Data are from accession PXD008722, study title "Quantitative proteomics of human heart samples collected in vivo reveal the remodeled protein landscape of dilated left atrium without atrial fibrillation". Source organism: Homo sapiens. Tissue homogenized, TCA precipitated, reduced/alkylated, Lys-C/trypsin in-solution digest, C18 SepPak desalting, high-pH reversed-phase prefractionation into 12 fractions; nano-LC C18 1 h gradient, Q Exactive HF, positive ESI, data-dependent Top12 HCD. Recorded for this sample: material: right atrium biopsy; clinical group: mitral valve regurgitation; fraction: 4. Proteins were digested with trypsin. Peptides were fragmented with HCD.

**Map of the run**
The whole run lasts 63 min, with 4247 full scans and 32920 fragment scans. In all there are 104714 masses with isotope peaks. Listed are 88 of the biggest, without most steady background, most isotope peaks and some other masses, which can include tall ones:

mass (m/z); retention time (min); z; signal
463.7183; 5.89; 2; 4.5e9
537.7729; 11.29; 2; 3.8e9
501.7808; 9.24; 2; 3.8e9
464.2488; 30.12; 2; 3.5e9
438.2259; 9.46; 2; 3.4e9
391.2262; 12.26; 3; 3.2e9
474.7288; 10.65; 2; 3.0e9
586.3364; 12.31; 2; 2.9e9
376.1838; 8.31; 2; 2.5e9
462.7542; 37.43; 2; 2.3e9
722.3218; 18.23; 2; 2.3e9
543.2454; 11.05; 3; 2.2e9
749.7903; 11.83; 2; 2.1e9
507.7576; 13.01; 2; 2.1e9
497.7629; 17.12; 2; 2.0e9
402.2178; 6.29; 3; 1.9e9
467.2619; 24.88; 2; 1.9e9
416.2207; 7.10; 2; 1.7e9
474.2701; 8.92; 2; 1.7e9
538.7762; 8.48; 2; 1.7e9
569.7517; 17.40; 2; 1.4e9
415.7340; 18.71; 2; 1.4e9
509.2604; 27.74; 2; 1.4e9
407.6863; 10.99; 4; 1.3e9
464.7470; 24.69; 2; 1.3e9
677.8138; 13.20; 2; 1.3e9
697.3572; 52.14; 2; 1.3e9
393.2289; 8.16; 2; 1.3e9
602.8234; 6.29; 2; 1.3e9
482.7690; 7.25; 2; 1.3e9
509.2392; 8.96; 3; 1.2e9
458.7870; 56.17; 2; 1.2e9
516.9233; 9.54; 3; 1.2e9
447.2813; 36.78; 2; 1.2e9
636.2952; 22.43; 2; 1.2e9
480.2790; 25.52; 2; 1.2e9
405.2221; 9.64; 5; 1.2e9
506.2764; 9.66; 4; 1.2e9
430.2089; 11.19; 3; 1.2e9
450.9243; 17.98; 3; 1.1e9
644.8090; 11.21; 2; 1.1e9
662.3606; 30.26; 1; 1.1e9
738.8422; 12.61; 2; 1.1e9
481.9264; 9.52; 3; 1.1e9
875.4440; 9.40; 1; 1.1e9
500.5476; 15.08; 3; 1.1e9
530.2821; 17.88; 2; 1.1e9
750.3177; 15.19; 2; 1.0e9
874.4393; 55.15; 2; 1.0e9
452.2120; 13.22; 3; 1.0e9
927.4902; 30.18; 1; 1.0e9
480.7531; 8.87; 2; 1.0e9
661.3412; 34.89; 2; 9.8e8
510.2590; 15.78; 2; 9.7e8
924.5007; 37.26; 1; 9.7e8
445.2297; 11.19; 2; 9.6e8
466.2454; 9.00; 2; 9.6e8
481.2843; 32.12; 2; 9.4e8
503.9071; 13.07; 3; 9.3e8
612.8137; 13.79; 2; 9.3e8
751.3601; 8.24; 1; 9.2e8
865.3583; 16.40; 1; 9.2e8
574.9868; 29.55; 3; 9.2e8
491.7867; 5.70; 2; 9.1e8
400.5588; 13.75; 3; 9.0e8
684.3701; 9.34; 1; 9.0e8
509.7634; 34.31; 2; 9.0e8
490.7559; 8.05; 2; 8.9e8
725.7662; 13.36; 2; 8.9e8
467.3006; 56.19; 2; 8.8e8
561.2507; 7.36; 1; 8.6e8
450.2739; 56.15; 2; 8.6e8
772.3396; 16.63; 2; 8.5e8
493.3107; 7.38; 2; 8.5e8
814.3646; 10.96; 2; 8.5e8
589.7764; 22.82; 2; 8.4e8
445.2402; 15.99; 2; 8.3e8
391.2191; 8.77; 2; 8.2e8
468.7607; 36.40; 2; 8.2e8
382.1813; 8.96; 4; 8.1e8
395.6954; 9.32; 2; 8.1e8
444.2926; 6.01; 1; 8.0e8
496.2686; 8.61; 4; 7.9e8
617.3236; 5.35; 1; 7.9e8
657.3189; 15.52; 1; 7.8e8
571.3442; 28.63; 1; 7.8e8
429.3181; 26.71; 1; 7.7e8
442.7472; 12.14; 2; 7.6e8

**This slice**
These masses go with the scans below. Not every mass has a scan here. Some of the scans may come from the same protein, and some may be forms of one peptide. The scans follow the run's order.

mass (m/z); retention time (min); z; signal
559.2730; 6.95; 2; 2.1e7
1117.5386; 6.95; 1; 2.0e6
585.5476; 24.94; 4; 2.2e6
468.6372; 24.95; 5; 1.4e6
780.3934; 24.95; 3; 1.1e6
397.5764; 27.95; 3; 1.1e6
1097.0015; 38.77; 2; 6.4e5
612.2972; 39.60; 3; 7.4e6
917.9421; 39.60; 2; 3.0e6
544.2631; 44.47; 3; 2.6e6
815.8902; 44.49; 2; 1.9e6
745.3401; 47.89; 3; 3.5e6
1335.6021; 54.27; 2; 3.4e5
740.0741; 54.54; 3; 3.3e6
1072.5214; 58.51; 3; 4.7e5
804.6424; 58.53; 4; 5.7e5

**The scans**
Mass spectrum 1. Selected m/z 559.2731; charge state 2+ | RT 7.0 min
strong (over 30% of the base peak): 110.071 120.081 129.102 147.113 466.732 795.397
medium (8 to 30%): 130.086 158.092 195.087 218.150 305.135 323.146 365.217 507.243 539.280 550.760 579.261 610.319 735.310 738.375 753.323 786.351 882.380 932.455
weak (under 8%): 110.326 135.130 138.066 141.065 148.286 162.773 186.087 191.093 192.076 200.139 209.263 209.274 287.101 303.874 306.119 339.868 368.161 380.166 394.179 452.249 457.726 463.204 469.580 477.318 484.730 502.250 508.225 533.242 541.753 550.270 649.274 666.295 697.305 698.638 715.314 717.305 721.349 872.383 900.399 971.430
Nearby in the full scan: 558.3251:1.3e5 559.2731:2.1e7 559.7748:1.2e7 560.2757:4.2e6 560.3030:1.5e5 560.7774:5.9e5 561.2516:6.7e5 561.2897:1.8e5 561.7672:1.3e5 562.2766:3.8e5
Best candidate: NAHGQASSFAK - firm, 99%
Protein: Myomesin-3 (MYOM3, Q5VTT5)
Peak assignments: 466.732 is y9++, 795.397 is y8+, 110.071 is Imm-H, 129.102 is y1-H2O+, 147.113 is y1+, 120.081 is Imm-F, 218.150 is y2+, 305.135 is b3-H2O+, 323.146 is b3+, 130.086 is y1-NH3+, 932.455 is y9+, 550.760 is precursor-NH3++, 158.092 is a2+, 753.323 is b8+, 735.310 is b8-H2O+, 610.319 is y6+, 195.087 is internal HG, 882.380 is b9-H2O+, 738.375 is y7+, 365.217 is y3+, 539.280 is y5+, 579.261 is b6+, 900.399 is b9+, 186.087 is b2+, 380.166 is b4+, 306.119 is b3-NH3+, 971.430 is b10+, 452.249 is y4+, 508.225 is b5+, 200.139 is y2-H2O+, 502.250 is y10++, 457.726 is y9-H2O++, 394.179 is internal AHGQ, 550.270 is precursor-H2O++, 666.295 is b7+, 368.161 is b8-H2O++, 721.349 is y7-NH3+

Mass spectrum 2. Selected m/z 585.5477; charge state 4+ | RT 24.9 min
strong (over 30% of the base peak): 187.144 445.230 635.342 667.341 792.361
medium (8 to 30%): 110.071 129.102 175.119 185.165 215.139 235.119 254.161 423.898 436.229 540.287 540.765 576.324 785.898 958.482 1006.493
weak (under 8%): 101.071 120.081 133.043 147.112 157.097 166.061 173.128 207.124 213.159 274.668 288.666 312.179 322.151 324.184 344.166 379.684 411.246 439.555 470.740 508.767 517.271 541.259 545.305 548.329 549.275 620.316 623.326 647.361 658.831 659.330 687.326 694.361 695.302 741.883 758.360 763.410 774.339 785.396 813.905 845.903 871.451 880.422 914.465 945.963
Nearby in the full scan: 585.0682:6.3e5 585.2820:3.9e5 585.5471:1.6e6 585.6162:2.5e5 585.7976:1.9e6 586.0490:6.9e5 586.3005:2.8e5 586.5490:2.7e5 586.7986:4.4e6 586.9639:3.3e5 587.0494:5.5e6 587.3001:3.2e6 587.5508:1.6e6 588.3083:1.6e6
Best candidate: TLPHSLGGAGDPRPPQAM(+15.99)EVHR - firm, 99%
Protein: Myomesin-3 (MYOM3, Q5VTT5)
Peak assignments: 667.341 is y11++, 187.144 is a2+, 635.342 is y11-CH4SO++, 445.230 is y11+++, 235.119 is internal PH, 175.119 is y1+, 540.287 is y4+, 254.161 is internal PR, 215.139 is b2+, 540.765 is y9++, 1006.493 is b11+, 576.324 is internal PRPPQ, 110.071 is Imm-H, 758.360 is y6+, 694.361 is y6-CH4SO+, 312.179 is y2+, 101.071 is Imm-Q, 845.903 is y16++, 945.963 is y18++, 411.246 is y3+, 687.326 is y5+, 207.124 is internal PH-CO, 647.361 is internal PRPPQA, 659.330 is y11-NH3++ isotope, 658.831 is y11-NH3++, 623.326 is y5-CH4SO+, 763.410 is b8+, 322.151 is internal PHS, 813.905 is y16-CH4SO++, 344.166 is y5++, 549.275 is internal PHSLGG, 508.767 is y9-CH4SO++, 379.684 is y6++

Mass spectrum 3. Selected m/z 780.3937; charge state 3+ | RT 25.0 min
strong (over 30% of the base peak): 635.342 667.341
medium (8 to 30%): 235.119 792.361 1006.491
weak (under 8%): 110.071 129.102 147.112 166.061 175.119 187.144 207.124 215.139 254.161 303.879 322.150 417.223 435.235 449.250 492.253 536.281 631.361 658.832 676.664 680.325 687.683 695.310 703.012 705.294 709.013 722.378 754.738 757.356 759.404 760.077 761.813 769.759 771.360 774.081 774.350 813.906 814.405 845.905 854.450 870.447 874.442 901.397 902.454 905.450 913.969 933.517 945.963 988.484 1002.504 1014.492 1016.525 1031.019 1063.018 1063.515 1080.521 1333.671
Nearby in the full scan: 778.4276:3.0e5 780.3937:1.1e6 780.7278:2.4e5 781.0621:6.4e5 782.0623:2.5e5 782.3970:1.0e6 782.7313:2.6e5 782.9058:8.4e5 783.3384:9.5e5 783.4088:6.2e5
Same neutral mass as scan 2, in a different charge state and at about the same time. Shared peaks include scan 2's b2+, b11+, y1+, y11++, y16++ and y18++.
Best candidate: TLPHSLGGAGDPRPPQAM(+15.99)EVHR - good, 90%
Protein: Myomesin-3 (MYOM3, Q5VTT5)
Peak assignments: 667.341 is y11++, 635.342 is y11-CH4SO++, 1006.491 is b11+, 235.119 is internal PH, 945.963 is y18++, 709.013 is y20+++, 175.119 is y1+, 845.905 is y16++, 187.144 is a2+, 1080.521 is y9+, 902.454 is y17++, 254.161 is internal PR, 913.969 is y18-CH4SO++, 658.832 is y11-NH3++, 1063.515 is y20++ isotope, 207.124 is internal PH-CO, 449.250 is b4+, 814.405 is y16-CH4SO++ isotope, 322.150 is internal PHS, 110.071 is Imm-H, 813.906 is y16-CH4SO++, 988.484 is b11-H2O+, 1016.525 is y9-CH4SO+, 1063.018 is y20++, 1014.492 is b20++, 870.447 is y17-CH4SO++, 215.139 is b2+, 1333.671 is y11+, 1031.019 is y20-CH4SO++, 435.235 is internal LPHS, 492.253 is internal PHSLG, 676.664 is y19+++, 536.281 is b5+, 631.361 is b6-H2O+

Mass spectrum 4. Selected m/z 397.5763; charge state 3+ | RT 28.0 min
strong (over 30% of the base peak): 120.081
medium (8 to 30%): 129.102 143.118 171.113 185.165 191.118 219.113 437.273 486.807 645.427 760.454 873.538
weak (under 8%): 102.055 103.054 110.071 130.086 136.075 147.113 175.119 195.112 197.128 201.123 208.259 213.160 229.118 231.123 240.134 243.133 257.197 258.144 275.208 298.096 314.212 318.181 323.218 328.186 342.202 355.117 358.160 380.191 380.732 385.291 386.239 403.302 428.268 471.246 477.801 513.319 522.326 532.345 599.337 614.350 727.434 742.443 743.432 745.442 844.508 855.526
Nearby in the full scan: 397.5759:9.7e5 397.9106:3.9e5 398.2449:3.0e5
Best candidate: FAVLDLEKKK - firm, 99%
Protein: Myomesin-3 (MYOM3, Q5VTT5)
Peak assignments: 120.081 is Imm-F, 760.454 is y6+, 191.118 is a2+, 873.538 is y7+, 143.118 is internal AV-CO, 129.102 is y1-H2O+, 437.273 is y7++, 185.165 is internal VL-CO, 219.113 is b2+, 645.427 is y5+, 171.113 is internal AV, 486.807 is y8++, 522.326 is y9++, 532.345 is y4+, 257.197 is y2-H2O+, 213.160 is internal VL, 147.113 is y1+, 403.302 is y3+, 229.118 is internal LD, 240.134 is internal EK-H2O, 380.732 is y6++, 275.208 is y2+, 130.086 is y1-NH3+, 201.123 is internal LD-CO, 428.268 is y7-H2O++, 742.443 is y6-H2O+, 323.218 is y5++, 328.186 is internal VLD, 471.246 is internal LDLE, 358.160 is internal DLE, 477.801 is y8-H2O++, 743.432 is y6-NH3+, 258.144 is internal EK, 386.239 is internal EKK, 855.526 is y7-H2O+, 314.212 is y5-H2O++, 513.319 is y9-H2O++, 385.291 is y3-H2O+, 243.133 is internal LE, 342.202 is internal LDL, 102.055 is Imm-E, 318.181 is b3+

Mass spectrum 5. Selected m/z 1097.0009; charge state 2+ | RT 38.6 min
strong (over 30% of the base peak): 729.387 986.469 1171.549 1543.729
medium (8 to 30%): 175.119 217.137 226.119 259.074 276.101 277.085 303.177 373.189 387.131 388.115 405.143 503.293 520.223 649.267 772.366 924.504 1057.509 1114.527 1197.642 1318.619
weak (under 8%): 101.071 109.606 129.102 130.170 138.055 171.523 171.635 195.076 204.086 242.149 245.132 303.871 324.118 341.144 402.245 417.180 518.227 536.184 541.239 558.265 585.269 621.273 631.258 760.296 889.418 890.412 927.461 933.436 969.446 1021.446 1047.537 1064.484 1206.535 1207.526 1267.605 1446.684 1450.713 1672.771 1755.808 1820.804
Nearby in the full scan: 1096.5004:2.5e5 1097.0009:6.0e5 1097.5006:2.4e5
Best candidate: MIQM(+15.99)EPQFGGAPC(+57.02)PETVQR via the M+1 peak - firm, 99%
Protein: Spondin-1 (SPON1, Q9HCB6)
Peak assignments: 986.469 is y8+, 1543.729 is y14+, 1171.549 is y11+, 729.387 is y6+, 1318.619 is y12+, 373.189 is b3+, 649.267 is b5+, 1114.527 is y10+, 1057.509 is y9+, 405.143 is internal QM(+15.99)E, 503.293 is y4+, 303.177 is y2+, 226.119 is internal PQ, 217.137 is a2+, 520.223 is b4+, 387.131 is internal C(+57.02)PE, 276.101 is internal QM(+15.99), 259.074 is internal M(+15.99)E-H2O, 175.119 is y1+, 772.366 is y14++, 277.085 is internal M(+15.99)E, 558.265 is internal PQFGGA, 402.245 is y3+, 1672.771 is y15+, 101.071 is Imm-Q, 1021.446 is b8+, 1446.684 is y13+, 585.269 is b5-CH4SO+, 245.132 is b2+, 1206.535 is b11+, 621.273 is a5+, 1755.808 is y16-CH4SO+, 518.227 is internal IQM(+15.99)E, 969.446 is y8-NH3+, 242.149 is internal IQ, 889.418 is y7+, 631.258 is b5-H2O+

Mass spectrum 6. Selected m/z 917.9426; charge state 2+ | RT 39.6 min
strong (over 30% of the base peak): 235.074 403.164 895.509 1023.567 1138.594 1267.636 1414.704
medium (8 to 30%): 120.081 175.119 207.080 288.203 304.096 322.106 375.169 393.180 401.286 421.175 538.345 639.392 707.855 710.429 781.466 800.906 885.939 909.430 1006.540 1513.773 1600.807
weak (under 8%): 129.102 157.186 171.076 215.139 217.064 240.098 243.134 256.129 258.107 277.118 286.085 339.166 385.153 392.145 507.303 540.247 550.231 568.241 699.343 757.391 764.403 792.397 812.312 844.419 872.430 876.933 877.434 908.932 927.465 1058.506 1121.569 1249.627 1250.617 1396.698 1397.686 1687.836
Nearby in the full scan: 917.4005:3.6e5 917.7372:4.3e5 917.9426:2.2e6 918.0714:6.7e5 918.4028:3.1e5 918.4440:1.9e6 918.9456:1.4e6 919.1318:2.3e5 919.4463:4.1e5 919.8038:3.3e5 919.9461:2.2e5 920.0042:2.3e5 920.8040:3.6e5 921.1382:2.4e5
Best candidate: M(+15.99)SSVFEDQNAATHLIR - firm, 99%
Protein: [Pyruvate dehydrogenase [acetyl-transferring]]-phosphatase 1, mitochondrial (PDP1, Q9P0J1)
Peak assignments: 1414.704 is y12+, 1267.636 is y11+, 1138.594 is y10+, 235.074 is b2+, 1023.567 is y9+, 895.509 is y8+, 403.164 is b4-H2O+, 710.429 is y6+, 304.096 is b3-H2O+, 781.466 is y7+, 885.939 is precursor-CH4SO++, 639.392 is y5+, 538.345 is y4+, 175.119 is y1+, 707.855 is y12++, 1513.773 is y13+, 401.286 is y3+, 322.106 is b3+, 288.203 is y2+, 1006.540 is y9-NH3+, 207.080 is a2+, 120.081 is Imm-F, 1600.807 is y14+, 393.180 is a4+, 421.175 is b4+, 800.906 is y14++, 909.430 is precursor-NH3++, 1250.617 is y11-NH3+, 1397.686 is y12-NH3+, 1249.627 is y11-H2O+, 1121.569 is y10-NH3+, 217.064 is b2-H2O+, 757.391 is y13++, 908.932 is precursor-H2O++, 171.076 is b2-CH4SO+, 277.118 is internal FE, 568.241 is b5+, 844.419 is y15++, 1396.698 is y12-H2O+, 812.312 is b7+, 540.247 is a5+, 699.343 is y12-NH3++, 550.231 is b5-H2O+, 392.145 is internal FED, 1687.836 is y15+, 792.397 is y14-NH3++, 258.107 is b3-CH4SO+
Probable second peptide in the scan: ELFYKADGESC(+57.02)SASM(+15.99)MYQEGKFR (3+, m/z 917.40): 243.134 is b2+, 507.303 is y4+, 764.403 is y6+, 927.465 is y7+, 1058.506 is y8+

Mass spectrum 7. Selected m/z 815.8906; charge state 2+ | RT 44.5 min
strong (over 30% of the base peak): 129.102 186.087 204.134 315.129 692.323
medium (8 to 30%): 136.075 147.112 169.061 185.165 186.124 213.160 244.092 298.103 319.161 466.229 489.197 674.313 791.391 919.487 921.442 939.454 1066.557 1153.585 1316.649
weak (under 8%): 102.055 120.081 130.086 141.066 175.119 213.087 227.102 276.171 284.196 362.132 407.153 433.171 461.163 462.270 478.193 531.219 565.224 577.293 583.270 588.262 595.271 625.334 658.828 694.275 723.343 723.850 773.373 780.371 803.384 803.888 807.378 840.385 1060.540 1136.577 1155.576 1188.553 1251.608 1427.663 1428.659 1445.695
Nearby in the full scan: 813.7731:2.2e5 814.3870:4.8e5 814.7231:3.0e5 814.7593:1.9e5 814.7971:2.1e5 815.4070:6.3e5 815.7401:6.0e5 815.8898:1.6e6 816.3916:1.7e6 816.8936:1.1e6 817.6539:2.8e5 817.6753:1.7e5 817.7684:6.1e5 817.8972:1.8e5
Best candidate: ANEYSFKVPEFDGK - firm, 99%
Protein: [Pyruvate dehydrogenase [acetyl-transferring]]-phosphatase 1, mitochondrial (PDP1, Q9P0J1)
Peak assignments: 692.323 is y6+, 315.129 is b3+, 204.134 is y2+, 186.087 is b2+, 129.102 is y1-H2O+, 791.391 is y7+, 939.454 is b8+, 1153.585 is y10+, 466.229 is y4+, 919.487 is y8+, 319.161 is y3+, 1066.557 is y9+, 674.313 is y6-H2O+, 489.197 is internal PEFD, 186.124 is y2-H2O+, 1316.649 is y11+, 298.103 is b3-NH3+, 169.061 is b2-NH3+, 136.075 is Imm-Y, 147.112 is y1+, 244.092 is internal NE, 921.442 is b8-H2O+, 120.081 is Imm-F, 276.171 is internal FK, 658.828 is y11++, 723.850 is y12++ isotope, 462.270 is internal SFKV, 227.102 is internal PE, 130.086 is y1-NH3+, 565.224 is b5+, 807.378 is precursor-NH3++, 595.271 is y5+, 478.193 is b4+, 840.385 is b7+, 1428.659 is y12-NH3+, 780.371 is y13++, 1445.695 is y12+, 407.153 is internal NEY, 723.343 is y12++, 694.275 is b6-H2O+, 102.055 is Imm-E, 577.293 is y10++, 461.163 is b4-NH3+

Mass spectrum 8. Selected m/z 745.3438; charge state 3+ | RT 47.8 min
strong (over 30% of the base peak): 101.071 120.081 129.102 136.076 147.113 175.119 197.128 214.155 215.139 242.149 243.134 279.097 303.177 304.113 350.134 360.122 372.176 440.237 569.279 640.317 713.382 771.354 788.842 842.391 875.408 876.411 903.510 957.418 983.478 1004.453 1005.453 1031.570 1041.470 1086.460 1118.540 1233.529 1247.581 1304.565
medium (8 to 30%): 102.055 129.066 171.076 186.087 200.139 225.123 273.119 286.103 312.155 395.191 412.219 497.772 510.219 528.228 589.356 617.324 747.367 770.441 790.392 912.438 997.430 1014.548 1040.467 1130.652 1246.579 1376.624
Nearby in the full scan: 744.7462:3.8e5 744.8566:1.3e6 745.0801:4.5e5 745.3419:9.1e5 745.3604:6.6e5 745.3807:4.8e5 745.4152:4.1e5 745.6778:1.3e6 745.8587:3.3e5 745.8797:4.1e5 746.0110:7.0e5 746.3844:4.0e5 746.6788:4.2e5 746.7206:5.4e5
Best candidate: QLSTDLSGQAFEDAMAEHQR - firm, 99%
Protein: Myomesin-3 (MYOM3, Q5VTT5)
Peak assignments: 1086.460 is y9+, 214.155 is a2+, 957.418 is y8+, 640.317 is y5+, 1233.529 is y10+, 842.391 is y7+, 771.354 is y6+, 1304.565 is y11+, 120.081 is Imm-F, 440.237 is y3+, 175.119 is y1+, 242.149 is b2+, 569.279 is y4+, 788.842 is y14++, 303.177 is y2+, 983.478 is b10-H2O+, 304.113 is internal STD, 101.071 is a1+, 912.438 is b9-H2O+, 225.123 is b2-NH3+, 273.119 is internal SGQ, 286.103 is internal STD-H2O, 102.055 is Imm-E, 312.155 is b3-NH3+, 412.219 is b4-H2O+, 528.228 is b5-NH3+, 186.087 is internal GQ
Probable second peptide in the scan: IEELEEEIEAER (2+, m/z 744.86): 243.134 is b2+, 372.176 is b3+, 617.324 is y5+, 875.408 is y7+, 1004.453 is y8+, 1246.579 is y10+

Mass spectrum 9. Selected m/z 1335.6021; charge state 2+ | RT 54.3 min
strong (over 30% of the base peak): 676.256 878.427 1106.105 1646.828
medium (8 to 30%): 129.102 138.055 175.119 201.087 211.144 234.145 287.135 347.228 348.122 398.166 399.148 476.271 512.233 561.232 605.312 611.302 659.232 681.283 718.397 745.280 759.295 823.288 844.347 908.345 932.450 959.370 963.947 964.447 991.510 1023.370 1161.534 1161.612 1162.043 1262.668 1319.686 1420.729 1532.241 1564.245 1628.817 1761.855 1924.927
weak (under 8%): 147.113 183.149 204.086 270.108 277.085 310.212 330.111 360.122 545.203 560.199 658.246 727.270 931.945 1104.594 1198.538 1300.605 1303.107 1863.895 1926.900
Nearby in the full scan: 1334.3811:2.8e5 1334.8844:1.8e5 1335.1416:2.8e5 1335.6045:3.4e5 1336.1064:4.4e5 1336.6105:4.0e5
Best candidate: AEM(+15.99)PDGQYDPETGTGLLC(+57.02)IEELSK via the M+1 peak - firm, 99%
Protein: Myomesin-3 (MYOM3, Q5VTT5)
Peak assignments: 1646.828 is y15+, 676.256 is internal PDGQYD, 878.427 is y7+, 1319.686 is y12+, 398.166 is internal PDGQ, 605.312 is y5+, 991.510 is y8+, 129.102 is y1-H2O+, 1761.855 is y16+, 1420.729 is y13+, 348.122 is b3+, 1023.370 is b9+, 1162.043 is y21++ isotope, 234.145 is y2+, 476.271 is y4+, 745.280 is b7+, 1161.612 is y10+, 718.397 is y6+, 908.345 is b8+, 959.370 is b9-CH4SO+, 1628.817 is y15-H2O+, 347.228 is y3+, 1924.927 is y17+, 681.283 is b7-CH4SO+, 201.087 is b2+, 1161.534 is y21++, 1262.668 is y11+, 844.347 is b8-CH4SO+, 561.232 is internal PDGQY, 1303.107 is precursor-CH4SO++, 360.122 is internal M(+15.99)PD, 147.113 is y1+, 560.199 is b5+, 330.111 is b3-H2O+, 1104.594 is y9+, 727.270 is b7-H2O+, 277.085 is internal EM(+15.99), 270.108 is internal PDG

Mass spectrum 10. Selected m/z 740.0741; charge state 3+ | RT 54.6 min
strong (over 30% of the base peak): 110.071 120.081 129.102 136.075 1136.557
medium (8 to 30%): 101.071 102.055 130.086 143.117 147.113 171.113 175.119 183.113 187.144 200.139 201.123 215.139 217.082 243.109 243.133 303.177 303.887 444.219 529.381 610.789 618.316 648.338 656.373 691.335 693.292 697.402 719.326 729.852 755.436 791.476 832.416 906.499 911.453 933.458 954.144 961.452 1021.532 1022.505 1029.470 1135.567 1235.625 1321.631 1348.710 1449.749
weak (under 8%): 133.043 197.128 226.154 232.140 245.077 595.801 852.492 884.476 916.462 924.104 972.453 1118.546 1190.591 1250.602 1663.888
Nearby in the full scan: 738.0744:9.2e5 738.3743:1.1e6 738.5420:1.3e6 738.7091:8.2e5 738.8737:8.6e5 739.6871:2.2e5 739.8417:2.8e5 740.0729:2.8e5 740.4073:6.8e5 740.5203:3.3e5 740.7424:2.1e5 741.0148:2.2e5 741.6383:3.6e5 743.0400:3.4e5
Best candidate: AKNQITLTLVDDDFDKLLR - firm, 99%
Protein: Myomesin-3 (MYOM3, Q5VTT5)
Peak assignments: 120.081 is Imm-F, 1136.557 is y9+, 175.119 is y1+, 1235.625 is y10+, 200.139 is b2+, 1021.532 is y8+, 529.381 is y4+, 656.373 is b6+, 791.476 is y6+, 101.071 is Imm-Q, 183.113 is b2-NH3+, 1348.710 is y11+, 618.316 is y10++, 906.499 is y7+, 1449.749 is y12+, 852.492 is b8-H2O+, 1118.546 is y9-H2O+, 1663.888 is y14+

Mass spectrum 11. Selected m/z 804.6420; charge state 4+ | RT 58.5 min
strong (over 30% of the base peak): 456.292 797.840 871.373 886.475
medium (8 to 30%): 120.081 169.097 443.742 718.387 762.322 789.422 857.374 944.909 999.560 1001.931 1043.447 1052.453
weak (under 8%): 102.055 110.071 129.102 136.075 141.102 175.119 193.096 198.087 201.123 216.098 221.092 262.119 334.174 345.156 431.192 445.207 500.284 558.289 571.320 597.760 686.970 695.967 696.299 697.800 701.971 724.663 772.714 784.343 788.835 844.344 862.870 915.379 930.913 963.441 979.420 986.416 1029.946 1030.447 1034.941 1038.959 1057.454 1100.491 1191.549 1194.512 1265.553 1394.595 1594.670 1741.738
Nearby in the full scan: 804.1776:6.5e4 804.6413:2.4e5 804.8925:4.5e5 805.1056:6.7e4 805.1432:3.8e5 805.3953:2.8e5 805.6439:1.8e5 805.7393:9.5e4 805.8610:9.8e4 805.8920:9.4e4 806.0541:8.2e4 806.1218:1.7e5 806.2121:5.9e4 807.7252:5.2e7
Best candidate: GYLEDEHAAAHAEEAFFNTILPAFDPALR - firm, 99%
Protein: C->U-editing enzyme APOBEC-2 (APOBEC2, Q9Y235)
Peak assignments: 886.475 is y8+, 456.292 is y4+, 797.840 is b15++, 871.373 is b16++, 443.742 is y8++, 1043.447 is b19-H2O++, 120.081 is Imm-F, 944.909 is b17++, 999.560 is y9+, 1001.931 is b18++, 762.322 is b14++, 718.387 is y6+, 789.422 is y7+, 1052.453 is b19++, 169.097 is internal PA, 500.284 is y9++, 141.102 is internal PA-CO, 198.087 is internal NT-H2O, 136.075 is Imm-Y, 697.800 is b13++, 175.119 is y1+, 431.192 is internal PAFD, 701.971 is b19+++, 915.379 is b8+, 571.320 is y5+, 262.119 is internal FN, 1057.454 is b10+, 1394.595 is b13+, 986.416 is b9+, 1594.670 is b15+, 216.098 is internal NT, 193.096 is a2+, 1194.512 is b11+, 221.092 is b2+, 102.055 is Imm-E, 788.835 is b15-H2O++, 597.760 is b11++, 1741.738 is b16+, 844.344 is b7+, 1100.491 is b20-NH3++, 1265.553 is b12+, 334.174 is b3+, 110.071 is Imm-H, 445.207 is b4-H2O+

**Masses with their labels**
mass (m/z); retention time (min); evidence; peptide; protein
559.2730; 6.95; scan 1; NAHGQASSFAK; MYOM3
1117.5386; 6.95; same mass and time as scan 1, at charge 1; NAHGQASSFAK; MYOM3
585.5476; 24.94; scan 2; TLPHSLGGAGDPRPPQAM(+15.99)EVHR; MYOM3
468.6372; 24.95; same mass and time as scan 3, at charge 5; TLPHSLGGAGDPRPPQAM(+15.99)EVHR; MYOM3
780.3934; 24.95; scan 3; TLPHSLGGAGDPRPPQAM(+15.99)EVHR; MYOM3
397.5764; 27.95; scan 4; FAVLDLEKKK; MYOM3
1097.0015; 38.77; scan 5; MIQM(+15.99)EPQFGGAPC(+57.02)PETVQR via the M+1 peak; SPON1
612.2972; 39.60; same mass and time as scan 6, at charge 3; M(+15.99)SSVFEDQNAATHLIR; PDP1
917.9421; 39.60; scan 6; M(+15.99)SSVFEDQNAATHLIR; PDP1
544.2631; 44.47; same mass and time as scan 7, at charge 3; ANEYSFKVPEFDGK; PDP1
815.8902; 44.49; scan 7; ANEYSFKVPEFDGK; PDP1
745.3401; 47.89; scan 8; QLSTDLSGQAFEDAMAEHQR; MYOM3
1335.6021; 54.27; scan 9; AEM(+15.99)PDGQYDPETGTGLLC(+57.02)IEELSK via the M+1 peak; MYOM3
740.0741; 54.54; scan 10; AKNQITLTLVDDDFDKLLR; MYOM3
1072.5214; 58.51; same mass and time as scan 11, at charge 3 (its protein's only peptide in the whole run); GYLEDEHAAAHAEEAFFNTILPAFDPALR; APOBEC2 (rests on one peptide)
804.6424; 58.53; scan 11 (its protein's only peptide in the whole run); GYLEDEHAAAHAEEAFFNTILPAFDPALR; APOBEC2 (rests on one peptide)

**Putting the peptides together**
- Scans 1, 2, 3, 4, 8, 9 and 10: 6 peptides of Myomesin-3 (MYOM3, Q5VTT5). These scans cover residues 2-23, 234-244, 560-569, 1087-1105, 1158-1181 and 1303-1322 of its 1437 residues.
- Scans 6 and 7: 2 peptides of [Pyruvate dehydrogenase [acetyl-transferring]]-phosphatase 1, mitochondrial (PDP1, Q9P0J1). These scans cover residues 91-104 and 469-484 of its 537 residues.